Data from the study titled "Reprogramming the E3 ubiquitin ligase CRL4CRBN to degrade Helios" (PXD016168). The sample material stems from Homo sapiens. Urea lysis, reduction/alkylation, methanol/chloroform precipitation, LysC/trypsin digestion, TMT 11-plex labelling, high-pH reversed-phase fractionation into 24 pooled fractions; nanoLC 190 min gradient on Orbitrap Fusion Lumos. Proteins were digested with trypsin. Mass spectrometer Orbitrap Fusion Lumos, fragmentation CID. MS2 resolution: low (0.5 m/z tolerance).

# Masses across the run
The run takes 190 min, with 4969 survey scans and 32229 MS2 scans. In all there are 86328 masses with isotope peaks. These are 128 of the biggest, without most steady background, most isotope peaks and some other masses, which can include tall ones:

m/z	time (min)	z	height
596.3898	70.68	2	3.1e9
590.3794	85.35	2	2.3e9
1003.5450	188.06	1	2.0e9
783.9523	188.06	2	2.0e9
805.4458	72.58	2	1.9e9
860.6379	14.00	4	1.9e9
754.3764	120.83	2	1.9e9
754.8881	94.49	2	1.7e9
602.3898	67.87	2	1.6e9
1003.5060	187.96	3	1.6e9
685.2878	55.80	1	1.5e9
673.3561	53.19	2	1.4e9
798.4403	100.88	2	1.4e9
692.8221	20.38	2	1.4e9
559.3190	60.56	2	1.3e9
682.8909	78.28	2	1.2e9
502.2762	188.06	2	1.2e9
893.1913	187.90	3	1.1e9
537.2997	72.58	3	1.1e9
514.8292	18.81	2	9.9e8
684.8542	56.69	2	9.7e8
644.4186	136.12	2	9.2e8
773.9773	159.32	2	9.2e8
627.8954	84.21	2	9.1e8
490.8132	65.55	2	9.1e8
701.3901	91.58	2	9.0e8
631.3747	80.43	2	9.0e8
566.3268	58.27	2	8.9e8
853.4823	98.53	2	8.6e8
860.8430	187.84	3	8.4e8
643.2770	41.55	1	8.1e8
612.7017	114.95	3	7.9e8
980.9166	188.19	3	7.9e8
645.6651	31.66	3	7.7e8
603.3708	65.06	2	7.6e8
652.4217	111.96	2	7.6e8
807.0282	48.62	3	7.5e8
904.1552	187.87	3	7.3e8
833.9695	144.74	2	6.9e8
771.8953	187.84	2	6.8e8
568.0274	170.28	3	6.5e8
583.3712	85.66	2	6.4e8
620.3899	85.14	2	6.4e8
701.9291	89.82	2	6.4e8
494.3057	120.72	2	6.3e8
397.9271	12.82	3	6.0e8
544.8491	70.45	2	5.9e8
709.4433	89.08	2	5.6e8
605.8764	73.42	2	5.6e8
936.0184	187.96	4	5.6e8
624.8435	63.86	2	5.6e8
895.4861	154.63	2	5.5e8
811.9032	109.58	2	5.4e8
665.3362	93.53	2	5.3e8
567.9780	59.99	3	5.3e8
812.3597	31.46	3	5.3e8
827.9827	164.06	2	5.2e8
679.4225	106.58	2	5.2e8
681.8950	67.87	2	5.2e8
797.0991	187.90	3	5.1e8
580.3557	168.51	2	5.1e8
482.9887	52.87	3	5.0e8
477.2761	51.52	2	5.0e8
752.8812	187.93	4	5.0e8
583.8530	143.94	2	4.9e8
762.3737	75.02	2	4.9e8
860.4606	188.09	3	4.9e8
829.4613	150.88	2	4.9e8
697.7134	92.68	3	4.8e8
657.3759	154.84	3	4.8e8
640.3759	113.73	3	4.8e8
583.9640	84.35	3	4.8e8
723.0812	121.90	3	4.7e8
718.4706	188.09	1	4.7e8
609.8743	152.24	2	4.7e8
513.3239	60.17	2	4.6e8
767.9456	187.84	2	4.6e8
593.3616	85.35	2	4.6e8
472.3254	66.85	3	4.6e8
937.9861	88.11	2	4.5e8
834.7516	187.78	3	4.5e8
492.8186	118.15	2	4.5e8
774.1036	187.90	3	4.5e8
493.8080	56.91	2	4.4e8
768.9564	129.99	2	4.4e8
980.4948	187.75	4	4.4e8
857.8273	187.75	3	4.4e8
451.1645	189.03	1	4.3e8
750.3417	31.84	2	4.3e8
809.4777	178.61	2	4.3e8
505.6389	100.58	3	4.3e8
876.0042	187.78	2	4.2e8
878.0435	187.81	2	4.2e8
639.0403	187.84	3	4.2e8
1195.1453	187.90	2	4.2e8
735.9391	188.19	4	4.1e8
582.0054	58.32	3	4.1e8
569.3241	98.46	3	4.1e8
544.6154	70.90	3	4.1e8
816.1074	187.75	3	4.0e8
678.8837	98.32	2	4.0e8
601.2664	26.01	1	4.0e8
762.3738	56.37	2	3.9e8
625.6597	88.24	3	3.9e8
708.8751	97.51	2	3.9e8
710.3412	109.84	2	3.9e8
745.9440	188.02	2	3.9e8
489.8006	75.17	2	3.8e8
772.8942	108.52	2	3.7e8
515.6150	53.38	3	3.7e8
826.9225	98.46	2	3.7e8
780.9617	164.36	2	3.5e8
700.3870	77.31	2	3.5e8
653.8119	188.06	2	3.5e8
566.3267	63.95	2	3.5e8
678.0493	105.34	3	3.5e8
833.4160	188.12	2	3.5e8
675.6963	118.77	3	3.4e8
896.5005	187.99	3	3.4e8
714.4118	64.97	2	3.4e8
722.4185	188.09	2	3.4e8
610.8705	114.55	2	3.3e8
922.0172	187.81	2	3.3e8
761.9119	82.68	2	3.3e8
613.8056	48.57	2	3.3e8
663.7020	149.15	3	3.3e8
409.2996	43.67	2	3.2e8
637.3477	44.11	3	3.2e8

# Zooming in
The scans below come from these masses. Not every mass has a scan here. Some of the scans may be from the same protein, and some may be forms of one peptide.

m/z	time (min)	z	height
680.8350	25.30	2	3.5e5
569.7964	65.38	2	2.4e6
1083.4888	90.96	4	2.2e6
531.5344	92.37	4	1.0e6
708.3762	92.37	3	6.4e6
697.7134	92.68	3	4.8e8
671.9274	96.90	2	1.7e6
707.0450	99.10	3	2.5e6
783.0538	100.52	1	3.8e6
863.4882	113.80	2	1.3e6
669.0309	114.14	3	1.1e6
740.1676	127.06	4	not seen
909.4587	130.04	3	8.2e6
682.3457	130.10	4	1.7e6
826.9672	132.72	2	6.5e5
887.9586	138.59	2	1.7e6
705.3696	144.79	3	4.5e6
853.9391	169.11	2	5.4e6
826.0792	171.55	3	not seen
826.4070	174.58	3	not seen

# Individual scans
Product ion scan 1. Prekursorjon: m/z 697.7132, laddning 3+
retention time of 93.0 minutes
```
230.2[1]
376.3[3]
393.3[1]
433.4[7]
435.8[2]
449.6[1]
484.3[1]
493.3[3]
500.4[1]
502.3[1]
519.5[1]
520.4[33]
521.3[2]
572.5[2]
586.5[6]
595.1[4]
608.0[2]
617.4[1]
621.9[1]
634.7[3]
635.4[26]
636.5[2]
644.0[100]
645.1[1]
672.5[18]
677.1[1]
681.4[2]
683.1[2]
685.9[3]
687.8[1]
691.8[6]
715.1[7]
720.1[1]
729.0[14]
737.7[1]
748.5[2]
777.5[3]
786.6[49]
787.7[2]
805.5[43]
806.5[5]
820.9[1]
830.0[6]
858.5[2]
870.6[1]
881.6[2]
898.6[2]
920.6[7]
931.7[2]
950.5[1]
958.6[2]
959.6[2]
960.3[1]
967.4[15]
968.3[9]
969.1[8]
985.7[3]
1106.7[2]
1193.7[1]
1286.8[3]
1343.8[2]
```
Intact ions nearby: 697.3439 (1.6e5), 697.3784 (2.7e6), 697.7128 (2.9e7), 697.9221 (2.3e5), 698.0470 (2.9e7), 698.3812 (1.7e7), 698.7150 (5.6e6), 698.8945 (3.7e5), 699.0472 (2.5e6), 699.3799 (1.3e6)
Sequence: (+229.16)-NRPTSISWDGLDSGK(+229.16)
Probability: 99%
Fragment matches: y1 at 376.3; y2 at 433.4; y3 at 520.4; y4 at 635.4; y6 at 805.5; y7 at 920.6; y8 at 1106.7; y9 at 1193.7; b6 at 898.6; b7 at 985.7; b7(2+) at 493.3; b8(2+) at 586.5; b9 at 1286.8; b9(2+) at 644.0; b10 at 1343.8; b10(2+) at 672.5; b11(2+) at 729.0; b12(2+) at 786.6; b13(2+) at 830.0; b12-H2O(2+) at 777.5; parent-H2O(3+) at 691.8; y3 isotope at 521.3; y4 isotope at 636.5; y6 isotope at 806.5

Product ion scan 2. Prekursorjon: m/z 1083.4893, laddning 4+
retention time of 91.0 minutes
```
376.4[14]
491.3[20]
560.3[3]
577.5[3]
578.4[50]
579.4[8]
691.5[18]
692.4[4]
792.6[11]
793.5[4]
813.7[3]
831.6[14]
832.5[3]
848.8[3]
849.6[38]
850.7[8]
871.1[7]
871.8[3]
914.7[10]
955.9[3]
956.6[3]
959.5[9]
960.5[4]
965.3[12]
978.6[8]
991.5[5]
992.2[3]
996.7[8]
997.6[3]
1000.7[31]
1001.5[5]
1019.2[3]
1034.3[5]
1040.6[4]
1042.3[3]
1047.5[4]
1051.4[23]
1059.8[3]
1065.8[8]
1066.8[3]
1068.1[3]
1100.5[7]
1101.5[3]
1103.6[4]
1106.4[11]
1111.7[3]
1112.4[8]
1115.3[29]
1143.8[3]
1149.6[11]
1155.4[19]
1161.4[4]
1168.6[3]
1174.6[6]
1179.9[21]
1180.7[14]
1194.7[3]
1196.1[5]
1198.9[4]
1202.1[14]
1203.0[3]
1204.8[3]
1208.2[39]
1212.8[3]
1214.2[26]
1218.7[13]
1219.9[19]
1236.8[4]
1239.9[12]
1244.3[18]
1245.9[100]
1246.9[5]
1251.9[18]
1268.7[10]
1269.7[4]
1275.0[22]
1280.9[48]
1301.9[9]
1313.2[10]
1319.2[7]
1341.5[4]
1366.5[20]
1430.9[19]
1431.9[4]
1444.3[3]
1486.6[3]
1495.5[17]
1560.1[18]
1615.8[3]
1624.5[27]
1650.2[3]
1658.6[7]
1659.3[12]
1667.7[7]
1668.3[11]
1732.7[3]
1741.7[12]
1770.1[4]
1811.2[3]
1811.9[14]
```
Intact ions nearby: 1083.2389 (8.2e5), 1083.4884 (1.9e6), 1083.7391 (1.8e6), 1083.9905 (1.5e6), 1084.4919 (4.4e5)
Sequence: (+229.16)-QENTGSLGSDPSHSNSTATQEEDEEEEESFGTLSDK(+229.16) selected as M+1
Probability: 65%
Other possibilities: (+229.16)-QENTGSLGSDPSHSNSTATQ(+0.98)EEDEEEEESFGTLSDK(+229.16) (confidence 15%); (+229.16)-QENTGSLGSDPSHSN(+0.98)STATQEEDEEEEESFGTLSDK(+229.16) (confidence 15%)
Either deamidation, or the instrument picked a heavier isotope.
Fragment matches, taking the likeliest candidate: y1 at 376.4; y2 at 491.3; y3 at 578.4; y4 at 691.5; y5 at 792.6; y6 at 849.6; y7 at 996.7; y9 at 1212.8; b7 at 959.5; b9 at 1103.6; b10 at 1218.7; b15(2+) at 871.1; b16(2+) at 914.7; b17(2+) at 965.3; b18(2+) at 1000.7; b20(2+) at 1115.3; b21(2+) at 1179.9; b23(2+) at 1301.9; b24(2+) at 1366.5; b25(2+) at 1430.9; b26(2+) at 1495.5; b27(2+) at 1560.1; b28(2+) at 1624.5; b29(2+) at 1667.7; b30(2+) at 1741.7; y6-H2O at 831.6; y9-H2O at 1194.7; b18-H2O(2+) at 991.5; b19(2+) or y16(2+) at 1051.4; b22(2+) or y33(3+) at 1244.3; y3 isotope at 579.4; y4 isotope at 692.4; y5 isotope at 793.5; y6 isotope at 850.7; b7 isotope at 960.5; y7 isotope at 997.6

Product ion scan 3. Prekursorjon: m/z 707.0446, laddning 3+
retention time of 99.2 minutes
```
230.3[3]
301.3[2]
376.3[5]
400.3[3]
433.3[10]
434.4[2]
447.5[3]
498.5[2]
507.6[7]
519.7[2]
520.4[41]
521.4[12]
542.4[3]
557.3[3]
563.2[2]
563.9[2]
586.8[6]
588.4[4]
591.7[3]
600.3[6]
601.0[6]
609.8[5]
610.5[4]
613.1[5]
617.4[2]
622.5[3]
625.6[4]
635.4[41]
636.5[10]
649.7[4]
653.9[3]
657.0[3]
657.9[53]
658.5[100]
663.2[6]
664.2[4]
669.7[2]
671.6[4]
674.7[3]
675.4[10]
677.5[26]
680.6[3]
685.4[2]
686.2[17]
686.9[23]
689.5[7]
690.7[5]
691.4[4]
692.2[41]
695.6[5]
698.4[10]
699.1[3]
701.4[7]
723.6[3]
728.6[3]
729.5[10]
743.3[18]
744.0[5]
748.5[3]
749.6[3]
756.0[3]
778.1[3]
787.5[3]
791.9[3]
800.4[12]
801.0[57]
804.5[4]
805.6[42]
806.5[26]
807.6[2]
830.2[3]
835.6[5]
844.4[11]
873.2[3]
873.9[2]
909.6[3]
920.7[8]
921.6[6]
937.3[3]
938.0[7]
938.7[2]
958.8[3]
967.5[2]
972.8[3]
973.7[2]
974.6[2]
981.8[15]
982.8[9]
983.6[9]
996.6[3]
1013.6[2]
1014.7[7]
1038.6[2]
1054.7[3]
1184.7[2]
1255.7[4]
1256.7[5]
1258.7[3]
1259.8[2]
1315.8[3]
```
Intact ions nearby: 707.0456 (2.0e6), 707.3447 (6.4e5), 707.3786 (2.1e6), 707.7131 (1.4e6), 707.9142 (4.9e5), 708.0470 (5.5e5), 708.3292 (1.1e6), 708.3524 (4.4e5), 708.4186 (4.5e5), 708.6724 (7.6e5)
Compared with scan 1, the neutral mass is about 27.99 Da heavier. The peaks in common include scan 1's y1, y2, y3, y4 and y6. Moved by the same mass, divided by the ion's charge: scan 1's b7 to 1013.6, b9(2+) to 657.9, b10(2+) to 686.2, b11(2+) to 743.3, b12(2+) to 800.4.
Sequence: (+229.16)-NRPTS(+27.99)ISWDGLDSGK(+229.16)
Probability: 70%
Other possibilities: (+229.16)-NRPTSIS(+27.99)WDGLDSGK(+229.16) (confidence 10%); (+229.16)-NRPT(+27.99)SISWDGLDSGK(+229.16) (confidence 5%)
The fragments leave the site open.
Fragment matches, taking the likeliest candidate: y1 at 376.3; y2 at 433.3; y3 at 520.4; y4 at 635.4; y5 at 748.5; y6 at 805.6; y10(2+) at 653.9; b4 at 698.4; b7 at 1013.6; b9(2+) at 657.9; b10(2+) at 686.2; b11(2+) at 743.3; b12(2+) at 800.4; y4-H2O at 617.4; y6-H2O at 787.5; b10-H2O(2+) at 677.5; y2 isotope at 434.4; y3 isotope at 521.4; y4 isotope at 636.5; y6 isotope at 806.5

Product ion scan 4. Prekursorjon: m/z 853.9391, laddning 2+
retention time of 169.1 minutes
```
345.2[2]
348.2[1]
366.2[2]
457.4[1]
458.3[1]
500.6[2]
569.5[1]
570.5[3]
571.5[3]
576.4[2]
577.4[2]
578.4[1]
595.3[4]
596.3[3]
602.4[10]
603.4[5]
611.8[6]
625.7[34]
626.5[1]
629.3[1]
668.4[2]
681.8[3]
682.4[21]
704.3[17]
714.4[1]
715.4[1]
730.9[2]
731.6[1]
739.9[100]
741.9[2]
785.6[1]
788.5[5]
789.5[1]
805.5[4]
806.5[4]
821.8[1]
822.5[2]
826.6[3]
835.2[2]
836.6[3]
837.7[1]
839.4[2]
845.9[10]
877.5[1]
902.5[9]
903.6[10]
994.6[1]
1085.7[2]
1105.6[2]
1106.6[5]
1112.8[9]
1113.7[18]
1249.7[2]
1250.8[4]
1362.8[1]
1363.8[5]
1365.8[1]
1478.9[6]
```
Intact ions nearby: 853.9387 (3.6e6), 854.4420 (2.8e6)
Sequence: (+229.16)-LSGDWNPLHIDPN
Probability: 98%
Fragment matches: y3 at 345.2; y5 at 595.3; y7 at 805.5; y9 at 1105.6; b4 at 602.4; b6 at 902.5; b8 at 1112.8; b9 at 1249.7; b9(2+) at 625.7; b10 at 1362.8; parent-NH3(2+) at 845.9; b4 isotope at 603.4

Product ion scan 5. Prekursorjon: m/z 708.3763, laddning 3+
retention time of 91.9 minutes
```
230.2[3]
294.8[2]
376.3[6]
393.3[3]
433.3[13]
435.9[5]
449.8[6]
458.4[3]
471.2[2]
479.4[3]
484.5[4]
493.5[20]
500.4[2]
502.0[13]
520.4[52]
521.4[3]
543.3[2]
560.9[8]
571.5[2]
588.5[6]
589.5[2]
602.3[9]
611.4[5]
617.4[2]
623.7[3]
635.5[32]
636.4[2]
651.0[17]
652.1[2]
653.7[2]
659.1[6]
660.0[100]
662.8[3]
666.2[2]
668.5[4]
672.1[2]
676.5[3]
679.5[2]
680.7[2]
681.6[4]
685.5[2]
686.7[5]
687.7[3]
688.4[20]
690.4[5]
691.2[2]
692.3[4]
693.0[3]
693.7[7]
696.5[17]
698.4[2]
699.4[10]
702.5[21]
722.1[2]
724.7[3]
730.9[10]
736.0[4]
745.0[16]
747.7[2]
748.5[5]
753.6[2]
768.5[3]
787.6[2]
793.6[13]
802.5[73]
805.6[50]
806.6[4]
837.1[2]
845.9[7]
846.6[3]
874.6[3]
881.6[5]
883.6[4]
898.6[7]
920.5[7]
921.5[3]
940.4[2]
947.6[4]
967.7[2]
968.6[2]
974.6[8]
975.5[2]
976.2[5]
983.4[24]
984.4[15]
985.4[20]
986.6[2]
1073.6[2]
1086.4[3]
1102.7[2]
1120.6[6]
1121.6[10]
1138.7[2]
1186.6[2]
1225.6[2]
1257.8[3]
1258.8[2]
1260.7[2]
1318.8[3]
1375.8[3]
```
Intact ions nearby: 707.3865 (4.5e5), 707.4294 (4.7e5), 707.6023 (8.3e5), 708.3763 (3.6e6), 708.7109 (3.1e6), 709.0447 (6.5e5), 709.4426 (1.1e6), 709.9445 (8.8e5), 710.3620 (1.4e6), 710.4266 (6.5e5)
Compared with scan 1, the neutral mass is about 31.99 Da heavier. The peaks in common include that scan's b6, b7(2+), y1, y2, y3, y4, y6 and y7. Moved by the same mass, divided by the ion's charge: scan 1's b8(2+) to 602.3, b9 to 1318.8, b9(2+) to 660.0, b10 to 1375.8, b10(2+) to 688.4.
Sequence: (+229.16)-NRPTSISW(+31.99)DGLDSGK(+229.16)
Probability: 90%
Fragment matches: y1 at 376.3; y2 at 433.3; y3 at 520.4; y4 at 635.5; y5 at 748.5; y6 at 805.6; y7 at 920.5; y8 at 1138.7; y9 at 1225.6; b2 at 500.4; b4 at 698.4; b5(2+) at 393.3; b6 at 898.6; b6(2+) at 449.8; b7(2+) at 493.5; b8(2+) at 602.3; b9 at 1318.8; b9(2+) at 660.0; b10 at 1375.8; b10(2+) at 688.4; b11(2+) at 745.0; b12(2+) at 802.5; b14(2+) at 874.6; y4-H2O at 617.4; y6-H2O at 787.6; y8-H2O at 1120.6; y8-NH3 at 1121.6; y8-H2O(2+) at 560.9; b9-H2O(2+) at 651.0; b12-H2O(2+) at 793.6; parent-H2O(3+) at 702.5; y3 isotope at 521.4; y4 isotope at 636.4; y6 isotope at 806.6; y7 isotope at 921.5

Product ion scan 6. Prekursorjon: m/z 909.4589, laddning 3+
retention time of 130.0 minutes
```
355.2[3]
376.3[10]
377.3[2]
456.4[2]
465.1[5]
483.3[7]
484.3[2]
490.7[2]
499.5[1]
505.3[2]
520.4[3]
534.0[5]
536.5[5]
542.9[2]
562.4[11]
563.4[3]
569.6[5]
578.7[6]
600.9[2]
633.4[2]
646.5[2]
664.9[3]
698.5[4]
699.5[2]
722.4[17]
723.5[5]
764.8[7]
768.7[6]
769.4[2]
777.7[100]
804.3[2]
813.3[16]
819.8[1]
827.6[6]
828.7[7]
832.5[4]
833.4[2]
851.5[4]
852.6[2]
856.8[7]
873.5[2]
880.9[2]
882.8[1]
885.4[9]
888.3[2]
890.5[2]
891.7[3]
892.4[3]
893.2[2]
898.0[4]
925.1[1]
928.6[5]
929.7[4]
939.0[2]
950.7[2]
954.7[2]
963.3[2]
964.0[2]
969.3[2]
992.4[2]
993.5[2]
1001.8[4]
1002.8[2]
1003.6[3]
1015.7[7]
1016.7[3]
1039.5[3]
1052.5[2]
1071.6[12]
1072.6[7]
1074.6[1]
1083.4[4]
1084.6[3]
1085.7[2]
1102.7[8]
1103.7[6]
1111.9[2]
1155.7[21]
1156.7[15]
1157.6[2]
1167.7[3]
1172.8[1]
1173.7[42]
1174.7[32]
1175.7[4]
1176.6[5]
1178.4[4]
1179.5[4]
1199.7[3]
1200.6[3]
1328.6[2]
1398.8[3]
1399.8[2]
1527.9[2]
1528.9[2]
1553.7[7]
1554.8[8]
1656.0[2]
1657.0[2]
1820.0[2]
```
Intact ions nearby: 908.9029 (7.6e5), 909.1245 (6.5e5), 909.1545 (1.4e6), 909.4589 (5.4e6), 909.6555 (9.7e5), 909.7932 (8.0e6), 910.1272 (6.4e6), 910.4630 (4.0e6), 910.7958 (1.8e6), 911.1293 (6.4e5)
Sequence: (+229.16)-LLLEETSSAPQEQYGEC(+57.02)GEK(+229.16)
Probability: 99%
Fragment matches: y1 at 376.3; y2 at 505.3; y3 at 562.4; y4 at 722.4; y5 at 851.5; y7 at 1071.6; y8 at 1199.7; y9(2+) at 664.9; y11 at 1553.7; y11(2+) at 777.7; y12(2+) at 813.3; b2 at 456.4; b3 at 569.6; b4 at 698.5; b5 at 827.6; b6 at 928.6; b7 at 1015.7; b9 at 1173.7; b11 at 1398.8; b12 at 1527.9; b13 at 1656.0; y6-H2O at 890.5; b9-H2O at 1155.7; y1 isotope at 377.3; y3 isotope at 563.4; b4 isotope at 699.5; y4 isotope at 723.5; y5 isotope at 852.6; b7 isotope at 1016.7; y7 isotope at 1072.6; b9-H2O isotope at 1156.7; b9 isotope at 1174.7; y8 isotope at 1200.6; b11 isotope at 1399.8; y11 isotope at 1554.8

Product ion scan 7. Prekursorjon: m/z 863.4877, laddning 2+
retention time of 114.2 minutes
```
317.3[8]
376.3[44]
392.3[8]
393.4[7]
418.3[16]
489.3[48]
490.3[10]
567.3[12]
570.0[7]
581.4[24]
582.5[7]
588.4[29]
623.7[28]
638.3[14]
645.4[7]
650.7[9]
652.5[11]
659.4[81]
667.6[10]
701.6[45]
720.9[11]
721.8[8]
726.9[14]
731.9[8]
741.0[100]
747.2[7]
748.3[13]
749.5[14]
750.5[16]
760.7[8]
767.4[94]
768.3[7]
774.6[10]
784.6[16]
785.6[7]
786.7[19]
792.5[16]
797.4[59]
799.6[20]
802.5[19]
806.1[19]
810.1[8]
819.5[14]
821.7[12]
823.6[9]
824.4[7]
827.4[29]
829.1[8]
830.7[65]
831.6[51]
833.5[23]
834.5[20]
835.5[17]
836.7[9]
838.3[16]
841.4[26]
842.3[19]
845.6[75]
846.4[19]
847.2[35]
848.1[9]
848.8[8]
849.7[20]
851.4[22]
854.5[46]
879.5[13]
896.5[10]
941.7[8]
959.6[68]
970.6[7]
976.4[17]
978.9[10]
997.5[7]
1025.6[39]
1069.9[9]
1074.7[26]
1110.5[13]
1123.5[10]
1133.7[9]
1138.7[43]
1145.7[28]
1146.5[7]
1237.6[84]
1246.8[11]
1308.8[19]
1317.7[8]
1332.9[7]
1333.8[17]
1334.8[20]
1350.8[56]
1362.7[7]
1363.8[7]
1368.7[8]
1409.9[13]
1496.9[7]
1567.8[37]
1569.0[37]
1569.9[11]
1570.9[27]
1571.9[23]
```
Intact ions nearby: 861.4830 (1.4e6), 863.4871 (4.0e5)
Sequence: (+229.16)-STYADEELVIK(+229.16)
Probability: 99%
Fragment matches: y1 at 376.3; y2 at 489.3; y3 at 588.4; y4 at 701.6; y5 at 830.7; y6 at 959.6; y7 at 1074.7; y8 at 1145.7; y9 at 1308.8; y10 at 1409.9; b1 at 317.3; b2 at 418.3; b3 at 581.4; b4 at 652.5; b5 at 767.4; b6 at 896.5; b7 at 1025.6; b8 at 1138.7; b9 at 1237.6; b10 at 1350.8; y6-H2O at 941.7; b5-H2O at 749.5; a7 at 997.5; parent-H2O(2+) at 854.5; y2 isotope at 490.3; b3 isotope at 582.5; b5 isotope at 768.3; y8 isotope at 1146.5

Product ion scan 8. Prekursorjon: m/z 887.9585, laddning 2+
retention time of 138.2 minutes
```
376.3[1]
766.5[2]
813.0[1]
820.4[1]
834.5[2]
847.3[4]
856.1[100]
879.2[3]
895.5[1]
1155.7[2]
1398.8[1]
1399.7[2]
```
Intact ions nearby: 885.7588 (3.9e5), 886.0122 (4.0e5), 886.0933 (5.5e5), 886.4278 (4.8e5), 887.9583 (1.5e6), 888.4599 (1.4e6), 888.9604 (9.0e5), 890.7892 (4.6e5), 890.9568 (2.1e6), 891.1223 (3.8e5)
Sequence: (+229.16)-M(+15.99)NEFLENFEK(+229.16)
Probability: 90%
Fragment matches: y1 at 376.3; y4 at 766.5; y5 at 895.5; y7 at 1155.7; y9 at 1398.8; b9 at 1399.7; parent-H2O(2+) at 879.2

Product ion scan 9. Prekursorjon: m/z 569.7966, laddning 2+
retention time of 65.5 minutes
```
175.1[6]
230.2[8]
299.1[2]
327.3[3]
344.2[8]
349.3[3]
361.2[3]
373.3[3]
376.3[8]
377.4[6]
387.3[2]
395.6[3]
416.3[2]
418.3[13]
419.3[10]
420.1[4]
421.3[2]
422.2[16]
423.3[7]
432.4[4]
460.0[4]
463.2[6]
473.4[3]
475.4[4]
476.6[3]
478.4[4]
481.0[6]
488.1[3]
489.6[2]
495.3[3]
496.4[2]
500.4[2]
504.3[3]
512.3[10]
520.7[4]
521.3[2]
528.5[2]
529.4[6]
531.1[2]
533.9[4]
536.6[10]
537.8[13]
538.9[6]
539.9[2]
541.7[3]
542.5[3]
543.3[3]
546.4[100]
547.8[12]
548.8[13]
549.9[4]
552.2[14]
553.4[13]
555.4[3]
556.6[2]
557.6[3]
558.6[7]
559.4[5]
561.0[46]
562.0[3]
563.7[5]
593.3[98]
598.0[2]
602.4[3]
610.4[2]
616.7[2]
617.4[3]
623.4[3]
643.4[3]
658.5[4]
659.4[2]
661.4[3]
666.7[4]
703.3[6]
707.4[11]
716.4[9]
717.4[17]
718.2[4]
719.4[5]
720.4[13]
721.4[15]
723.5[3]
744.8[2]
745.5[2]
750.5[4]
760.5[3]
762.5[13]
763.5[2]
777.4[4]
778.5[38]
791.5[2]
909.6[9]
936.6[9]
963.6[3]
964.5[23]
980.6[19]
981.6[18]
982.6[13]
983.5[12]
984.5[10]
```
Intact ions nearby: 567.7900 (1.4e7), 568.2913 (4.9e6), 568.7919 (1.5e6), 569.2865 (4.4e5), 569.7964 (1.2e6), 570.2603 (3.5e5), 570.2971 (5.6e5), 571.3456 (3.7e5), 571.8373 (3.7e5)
Sequence: (+229.16)-FTDNAWR
Probability: 99%
Fragment matches: y1 at 175.1; y2 at 361.2; y3 at 432.4; y4 at 546.4; y5 at 661.4; y6 at 762.5; b1 at 377.4; b2 at 478.4; b3 at 593.3; b4 at 707.4; b5 at 778.5; b6 at 964.5; y2-NH3 at 344.2; y4-NH3 at 529.4; y5-H2O at 643.4; b5-H2O at 760.5; a1 at 349.3; a6 at 936.6; parent-H2O(2+) at 561.0; y6 isotope at 763.5

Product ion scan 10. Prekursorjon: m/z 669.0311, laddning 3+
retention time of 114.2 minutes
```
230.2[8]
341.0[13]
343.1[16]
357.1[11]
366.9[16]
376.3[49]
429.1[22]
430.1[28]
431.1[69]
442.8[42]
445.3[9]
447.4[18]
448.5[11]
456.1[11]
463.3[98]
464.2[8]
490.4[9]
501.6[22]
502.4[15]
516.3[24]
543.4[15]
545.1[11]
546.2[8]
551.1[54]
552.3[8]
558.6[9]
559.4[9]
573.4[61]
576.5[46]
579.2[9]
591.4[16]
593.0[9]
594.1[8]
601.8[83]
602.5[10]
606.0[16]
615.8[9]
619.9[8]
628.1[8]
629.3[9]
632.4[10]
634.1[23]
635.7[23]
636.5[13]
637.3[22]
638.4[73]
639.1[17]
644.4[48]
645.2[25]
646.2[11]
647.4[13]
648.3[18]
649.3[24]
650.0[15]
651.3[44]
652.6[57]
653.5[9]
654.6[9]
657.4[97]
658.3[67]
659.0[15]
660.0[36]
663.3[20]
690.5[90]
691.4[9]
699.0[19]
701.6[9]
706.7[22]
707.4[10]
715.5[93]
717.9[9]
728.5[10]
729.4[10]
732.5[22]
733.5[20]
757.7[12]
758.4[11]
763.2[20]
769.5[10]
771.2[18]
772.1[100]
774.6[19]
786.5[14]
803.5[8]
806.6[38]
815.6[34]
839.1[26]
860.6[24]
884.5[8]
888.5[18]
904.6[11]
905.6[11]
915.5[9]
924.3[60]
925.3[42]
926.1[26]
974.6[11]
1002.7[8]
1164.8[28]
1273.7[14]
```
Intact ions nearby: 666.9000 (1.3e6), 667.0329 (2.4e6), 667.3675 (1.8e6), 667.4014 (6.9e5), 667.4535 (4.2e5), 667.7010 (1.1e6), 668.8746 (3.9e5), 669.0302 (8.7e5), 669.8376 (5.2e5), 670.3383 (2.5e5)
Sequence: (+229.16)-DSLSHDFNGLNLSK(+229.16)
Probability: 99%
Fragment matches: y1 at 376.3; y2 at 463.3; y3 at 576.5; y4 at 690.5; y5 at 803.5; y6 at 860.6; y6(2+) at 431.1; y7 at 974.6; b4 at 632.4; b5 at 769.5; b6 at 884.5; b6(2+) at 442.8; b7(2+) at 516.3; b8(2+) at 573.4; b9(2+) at 601.8; b11(2+) at 715.5; b12(2+) at 772.1; b13(2+) at 815.6; y2-H2O at 445.3; y5-NH3 at 786.5; b13-H2O(2+) at 806.6; parent-H2O(3+) at 663.3; y2 isotope at 464.2; y4 isotope at 691.4

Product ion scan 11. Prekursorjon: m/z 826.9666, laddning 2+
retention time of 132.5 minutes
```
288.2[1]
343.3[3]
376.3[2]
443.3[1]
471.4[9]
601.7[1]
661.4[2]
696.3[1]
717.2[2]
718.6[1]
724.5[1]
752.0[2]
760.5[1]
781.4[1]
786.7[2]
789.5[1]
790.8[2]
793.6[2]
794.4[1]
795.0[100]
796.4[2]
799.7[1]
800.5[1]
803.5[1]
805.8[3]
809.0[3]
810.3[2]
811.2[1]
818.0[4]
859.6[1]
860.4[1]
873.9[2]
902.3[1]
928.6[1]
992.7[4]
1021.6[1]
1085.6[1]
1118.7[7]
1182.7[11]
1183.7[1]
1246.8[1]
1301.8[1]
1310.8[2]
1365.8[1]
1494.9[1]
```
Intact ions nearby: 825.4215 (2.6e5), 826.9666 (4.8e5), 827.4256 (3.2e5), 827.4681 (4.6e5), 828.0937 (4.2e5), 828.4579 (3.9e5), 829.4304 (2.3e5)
Sequence: (+229.16)-LQPPEVVPM(+15.99)ELR
Probability: 99%
Fragment matches: y2 at 288.2; y5 at 661.4; y10 at 1182.7; y11 at 1310.8; b1 at 343.3; b2 at 471.4; b7 at 992.7; b10 at 1365.8; parent-H2O(2+) at 818.0; y10 isotope at 1183.7

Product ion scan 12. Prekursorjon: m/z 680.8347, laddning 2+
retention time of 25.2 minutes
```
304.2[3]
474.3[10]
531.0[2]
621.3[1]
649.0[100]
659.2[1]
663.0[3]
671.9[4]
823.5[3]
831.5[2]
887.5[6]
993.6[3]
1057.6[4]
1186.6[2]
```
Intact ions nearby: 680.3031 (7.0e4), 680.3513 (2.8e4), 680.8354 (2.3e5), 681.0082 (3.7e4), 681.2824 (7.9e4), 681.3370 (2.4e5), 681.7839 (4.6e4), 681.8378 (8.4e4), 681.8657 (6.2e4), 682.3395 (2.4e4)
Sequence: (+229.16)-EDM(+15.99)PLPEER
Probability: 99%
Fragment matches: y2 at 304.2; y7 at 887.5; b2 at 474.3; b3 at 621.3; b5 at 831.5; b7 at 1057.6; b8 at 1186.6; parent-H2O(2+) at 671.9

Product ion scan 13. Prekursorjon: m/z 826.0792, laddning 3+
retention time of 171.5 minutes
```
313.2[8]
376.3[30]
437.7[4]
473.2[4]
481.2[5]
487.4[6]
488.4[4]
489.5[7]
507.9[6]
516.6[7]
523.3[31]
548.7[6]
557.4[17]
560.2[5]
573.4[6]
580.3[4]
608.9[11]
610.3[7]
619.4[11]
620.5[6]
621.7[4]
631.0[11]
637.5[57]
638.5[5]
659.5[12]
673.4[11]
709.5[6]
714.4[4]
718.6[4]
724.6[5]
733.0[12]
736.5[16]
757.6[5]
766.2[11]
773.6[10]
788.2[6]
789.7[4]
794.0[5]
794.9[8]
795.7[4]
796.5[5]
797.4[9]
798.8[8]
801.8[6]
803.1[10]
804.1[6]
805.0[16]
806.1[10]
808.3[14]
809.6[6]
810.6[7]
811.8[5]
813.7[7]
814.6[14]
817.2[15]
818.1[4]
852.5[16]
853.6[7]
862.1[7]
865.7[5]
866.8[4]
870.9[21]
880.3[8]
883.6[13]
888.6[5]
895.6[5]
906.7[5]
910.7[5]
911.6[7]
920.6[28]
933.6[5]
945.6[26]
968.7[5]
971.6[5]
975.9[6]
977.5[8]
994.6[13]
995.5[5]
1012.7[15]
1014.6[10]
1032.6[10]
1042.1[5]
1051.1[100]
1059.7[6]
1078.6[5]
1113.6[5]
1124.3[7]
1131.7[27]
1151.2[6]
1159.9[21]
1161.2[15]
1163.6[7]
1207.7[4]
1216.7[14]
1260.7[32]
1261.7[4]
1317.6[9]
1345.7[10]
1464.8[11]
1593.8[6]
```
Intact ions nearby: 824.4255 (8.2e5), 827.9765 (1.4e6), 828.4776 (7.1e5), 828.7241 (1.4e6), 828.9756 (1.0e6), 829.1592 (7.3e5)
Sequence: (+229.16)-WASENGASVEGFEM(+15.99)VNFK(+229.16)
Probability: 99%
Fragment matches: y1 at 376.3; y2 at 523.3; y3 at 637.5; y4 at 736.5; y5 at 883.6; y6 at 1012.7; y8 at 1216.7; y8(2+) at 608.9; y9 at 1345.7; y9(2+) at 673.4; b2 at 487.4; b7 at 945.6; b8 at 1032.6; b9 at 1131.7; b10 at 1260.7; b10(2+) at 631.0; b11 at 1317.6; b11(2+) at 659.5; b12 at 1464.8; b12(2+) at 733.0; b13 at 1593.8; b13(2+) at 797.4; b14(2+) at 870.9; b15(2+) at 920.6; b16(2+) at 977.5; b17(2+) at 1051.1; y3-H2O at 619.4; y6-H2O at 994.6; b8-H2O at 1014.6; b9-H2O at 1113.6; b17-H2O(2+) at 1042.1; b9-H2O(2+) or b3-NH3 at 557.4; y3 isotope at 638.5; b10 isotope at 1261.7

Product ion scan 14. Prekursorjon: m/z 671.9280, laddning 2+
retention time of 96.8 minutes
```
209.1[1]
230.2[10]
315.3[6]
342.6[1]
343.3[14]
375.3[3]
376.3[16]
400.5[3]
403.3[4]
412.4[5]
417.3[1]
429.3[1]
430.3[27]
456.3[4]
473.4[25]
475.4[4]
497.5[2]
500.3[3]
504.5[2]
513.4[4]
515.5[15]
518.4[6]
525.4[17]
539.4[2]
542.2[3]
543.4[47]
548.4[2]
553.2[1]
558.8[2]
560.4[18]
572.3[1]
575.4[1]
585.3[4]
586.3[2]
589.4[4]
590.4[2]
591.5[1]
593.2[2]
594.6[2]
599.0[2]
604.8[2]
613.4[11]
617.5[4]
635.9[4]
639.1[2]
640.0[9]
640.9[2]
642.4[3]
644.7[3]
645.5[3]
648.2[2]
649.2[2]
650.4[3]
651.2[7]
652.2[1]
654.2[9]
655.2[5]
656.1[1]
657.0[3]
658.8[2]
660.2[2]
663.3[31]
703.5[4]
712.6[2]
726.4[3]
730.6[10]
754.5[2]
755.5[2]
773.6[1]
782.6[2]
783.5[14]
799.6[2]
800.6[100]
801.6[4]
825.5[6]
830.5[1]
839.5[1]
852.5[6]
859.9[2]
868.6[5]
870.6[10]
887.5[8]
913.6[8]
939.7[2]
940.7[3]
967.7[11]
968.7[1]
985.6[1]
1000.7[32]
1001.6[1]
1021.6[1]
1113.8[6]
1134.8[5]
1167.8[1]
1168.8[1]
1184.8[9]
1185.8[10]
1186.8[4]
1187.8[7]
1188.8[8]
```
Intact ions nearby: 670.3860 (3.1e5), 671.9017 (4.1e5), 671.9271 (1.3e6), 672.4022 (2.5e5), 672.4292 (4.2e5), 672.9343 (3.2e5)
Sequence: (+229.16)-ISIPNNVK(+229.16)
Probability: 99%
Fragment matches: y1 at 376.3; y2 at 475.4; y3 at 589.4; y4 at 703.5; y5 at 800.6; y6 at 913.6; y7 at 1000.7; b1 at 343.3; b2 at 430.3; b3 at 543.4; b6 at 868.6; b7 at 967.7; y5-H2O at 782.6; y5-NH3 at 783.5; b2-H2O at 412.4; b3-H2O at 525.4; a1 at 315.3; a3 at 515.5; parent-H2O(2+) at 663.3; y3 isotope at 590.4; y5 isotope at 801.6; b7 isotope at 968.7; y7 isotope at 1001.6

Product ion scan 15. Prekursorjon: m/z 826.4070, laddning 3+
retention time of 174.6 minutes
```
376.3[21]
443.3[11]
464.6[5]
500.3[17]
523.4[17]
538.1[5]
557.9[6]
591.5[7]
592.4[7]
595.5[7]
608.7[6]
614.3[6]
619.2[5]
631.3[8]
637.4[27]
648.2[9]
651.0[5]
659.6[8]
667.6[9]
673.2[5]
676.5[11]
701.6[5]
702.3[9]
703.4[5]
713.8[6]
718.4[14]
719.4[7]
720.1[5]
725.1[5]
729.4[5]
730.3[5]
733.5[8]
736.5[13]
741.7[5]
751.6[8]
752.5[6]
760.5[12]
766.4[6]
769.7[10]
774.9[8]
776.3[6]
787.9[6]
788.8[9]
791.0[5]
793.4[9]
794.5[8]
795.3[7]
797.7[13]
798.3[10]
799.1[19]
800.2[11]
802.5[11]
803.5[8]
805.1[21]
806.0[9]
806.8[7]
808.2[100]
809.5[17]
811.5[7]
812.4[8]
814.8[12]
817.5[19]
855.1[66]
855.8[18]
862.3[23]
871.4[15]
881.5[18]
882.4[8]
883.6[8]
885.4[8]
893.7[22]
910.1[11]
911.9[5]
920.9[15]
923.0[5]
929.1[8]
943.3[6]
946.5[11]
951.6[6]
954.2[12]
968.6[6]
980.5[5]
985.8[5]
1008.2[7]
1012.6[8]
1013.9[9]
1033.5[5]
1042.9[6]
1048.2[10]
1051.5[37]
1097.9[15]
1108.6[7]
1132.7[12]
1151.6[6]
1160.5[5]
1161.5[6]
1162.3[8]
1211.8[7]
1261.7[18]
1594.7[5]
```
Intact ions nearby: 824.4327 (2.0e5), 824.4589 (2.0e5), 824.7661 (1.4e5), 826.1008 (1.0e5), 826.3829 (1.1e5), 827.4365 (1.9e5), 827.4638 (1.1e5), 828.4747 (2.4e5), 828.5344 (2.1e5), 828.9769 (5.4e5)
Compared with scan 13, this peptide measures about 0.98 Da heavier. The peaks in common include scan 13's b15(2+), b17(2+), y1, y2, y3, y4, y5 and y6.
Sequence: (+229.16)-WASEN(+0.98)GASVEGFEM(+15.99)VNFK(+229.16)
Probability: 65%
Fragment matches: y1 at 376.3; y2 at 523.4; y3 at 637.4; y4 at 736.5; y5 at 883.6; y6 at 1012.6; y11(2+) at 766.4; b7 at 946.5; b8 at 1033.5; b9 at 1132.7; b10 at 1261.7; b10(2+) at 631.3; b12(2+) at 733.5; b13 at 1594.7; b14(2+) at 871.4; b15(2+) at 920.9; b17(2+) at 1051.5; y4-H2O at 718.4; b9-H2O(2+) at 557.9; b11-H2O(2+) at 651.0; b15-H2O(2+) at 911.9; y4-H2O isotope at 719.4

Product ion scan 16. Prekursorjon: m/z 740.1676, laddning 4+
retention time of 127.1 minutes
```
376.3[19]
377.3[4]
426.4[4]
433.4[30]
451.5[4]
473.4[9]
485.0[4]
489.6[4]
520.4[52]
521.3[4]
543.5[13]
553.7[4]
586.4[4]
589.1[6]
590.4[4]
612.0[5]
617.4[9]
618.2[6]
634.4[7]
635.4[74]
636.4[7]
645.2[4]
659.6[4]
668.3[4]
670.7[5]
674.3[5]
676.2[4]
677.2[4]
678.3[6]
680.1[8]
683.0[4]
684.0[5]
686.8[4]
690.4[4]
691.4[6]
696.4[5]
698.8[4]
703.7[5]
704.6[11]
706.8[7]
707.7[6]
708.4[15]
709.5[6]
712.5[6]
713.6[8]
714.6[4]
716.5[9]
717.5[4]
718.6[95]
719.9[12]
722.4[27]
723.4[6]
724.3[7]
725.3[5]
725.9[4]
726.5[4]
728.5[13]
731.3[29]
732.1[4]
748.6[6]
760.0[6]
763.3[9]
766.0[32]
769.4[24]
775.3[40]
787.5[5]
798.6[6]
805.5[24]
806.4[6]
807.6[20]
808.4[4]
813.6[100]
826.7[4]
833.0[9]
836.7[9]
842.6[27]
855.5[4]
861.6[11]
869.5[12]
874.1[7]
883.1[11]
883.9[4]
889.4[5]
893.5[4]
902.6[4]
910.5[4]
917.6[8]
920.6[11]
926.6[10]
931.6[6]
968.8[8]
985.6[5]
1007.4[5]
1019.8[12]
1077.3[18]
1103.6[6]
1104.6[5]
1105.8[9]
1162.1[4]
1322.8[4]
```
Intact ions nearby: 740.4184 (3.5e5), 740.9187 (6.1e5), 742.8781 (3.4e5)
Compared with scan 1, the neutral mass is about 866.52 Da heavier. Shared peaks include that scan's y1, y2, y3, y4, y6 and y7. Shifted by that mass, divided by the ion's charge: that scan's b7(2+) to 926.6 (b15(2+) here), b8(2+) to 1019.8 (b16(2+) here), b9(2+) to 1077.3 (b17(2+) here), b10(2+) to 1105.8 (b18(2+) here).
Sequence: VLTPTQVK(+229.16)NRPTSISWDGLDSGK(+229.16)
Probability: 99%
Fragment matches: y1 at 376.3; y2 at 433.4; y3 at 520.4; y4 at 635.4; y5 at 748.6; y6 at 805.5; y7 at 920.6; y15(2+) at 931.6; y20(2+) at 1322.8; b14(2+) at 883.1; b15(2+) at 926.6; b16(2+) at 1019.8; b16(3+) at 680.1; b17(2+) at 1077.3; b17(3+) at 718.6; b18(2+) at 1105.8; b19(3+) at 775.3; b20(3+) at 813.6; b21(3+) at 842.6; b22(3+) at 861.6; y4-H2O at 617.4; b7-NH3 at 722.4; y1 isotope at 377.3; y3 isotope at 521.3; y4 isotope at 636.4; b7-NH3 isotope at 723.4; y6 isotope at 806.4

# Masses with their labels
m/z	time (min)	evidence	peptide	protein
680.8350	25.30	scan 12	(+229.16)-EDM(+15.99)PLPEER	KAT6A
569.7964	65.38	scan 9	(+229.16)-FTDNAWR	WDR35
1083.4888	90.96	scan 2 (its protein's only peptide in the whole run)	(+229.16)-QENTGSLGSDPSHSNSTATQEEDEEEEESFGTLSDK(+229.16) selected as M+1 (uncertain)	PTCD1 (rests on one peptide)
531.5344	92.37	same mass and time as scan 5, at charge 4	(+229.16)-NRPTSISW(+31.99)DGLDSGK(+229.16)	PEBP1
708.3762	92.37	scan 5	(+229.16)-NRPTSISW(+31.99)DGLDSGK(+229.16)	PEBP1
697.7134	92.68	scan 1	(+229.16)-NRPTSISWDGLDSGK(+229.16)	PEBP1
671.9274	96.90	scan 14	(+229.16)-ISIPNNVK(+229.16)	WDR35
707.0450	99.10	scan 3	(+229.16)-NRPTS(+27.99)ISWDGLDSGK(+229.16) (site uncertain)	PEBP1
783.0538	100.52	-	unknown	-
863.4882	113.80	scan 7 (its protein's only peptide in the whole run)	(+229.16)-STYADEELVIK(+229.16)	ZNF398 (rests on one peptide)
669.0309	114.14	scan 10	(+229.16)-DSLSHDFNGLNLSK(+229.16)	UPF2
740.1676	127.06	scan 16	VLTPTQVK(+229.16)NRPTSISWDGLDSGK(+229.16)	PEBP1
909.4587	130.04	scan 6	(+229.16)-LLLEETSSAPQEQYGEC(+57.02)GEK(+229.16)	KAT6A
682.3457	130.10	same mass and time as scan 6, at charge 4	(+229.16)-LLLEETSSAPQEQYGEC(+57.02)GEK(+229.16)	KAT6A
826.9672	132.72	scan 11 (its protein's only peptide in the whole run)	(+229.16)-LQPPEVVPM(+15.99)ELR	TRIM11 (rests on one peptide)
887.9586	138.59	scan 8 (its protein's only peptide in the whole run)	(+229.16)-M(+15.99)NEFLENFEK(+229.16)	NIPSNAP3A (rests on one peptide)
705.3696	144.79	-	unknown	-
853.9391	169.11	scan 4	(+229.16)-LSGDWNPLHIDPN	HSD17B4
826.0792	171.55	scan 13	(+229.16)-WASENGASVEGFEM(+15.99)VNFK(+229.16)	SETD3
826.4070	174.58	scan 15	(+229.16)-WASEN(+0.98)GASVEGFEM(+15.99)VNFK(+229.16) (uncertain)	SETD3, if the peptide is right

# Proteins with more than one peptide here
- Scans 1, 3, 5 and 16: 2 peptides of Phosphatidylethanolamine-binding protein 1 (PEBP1, P30086). These scans cover residues 40-62 of its 187 residues.
- Scans 6 and 12: 2 peptides of Histone acetyltransferase KAT6A (KAT6A, Q92794). These scans cover residues 886-905 and 1215-1223 of its 2004 residues.
- Scans 9 and 14: 2 peptides of WD repeat-containing protein 35 (WDR35, Q9P2L0). These scans cover residues 9-16 and 1019-1025 of its 1181 residues.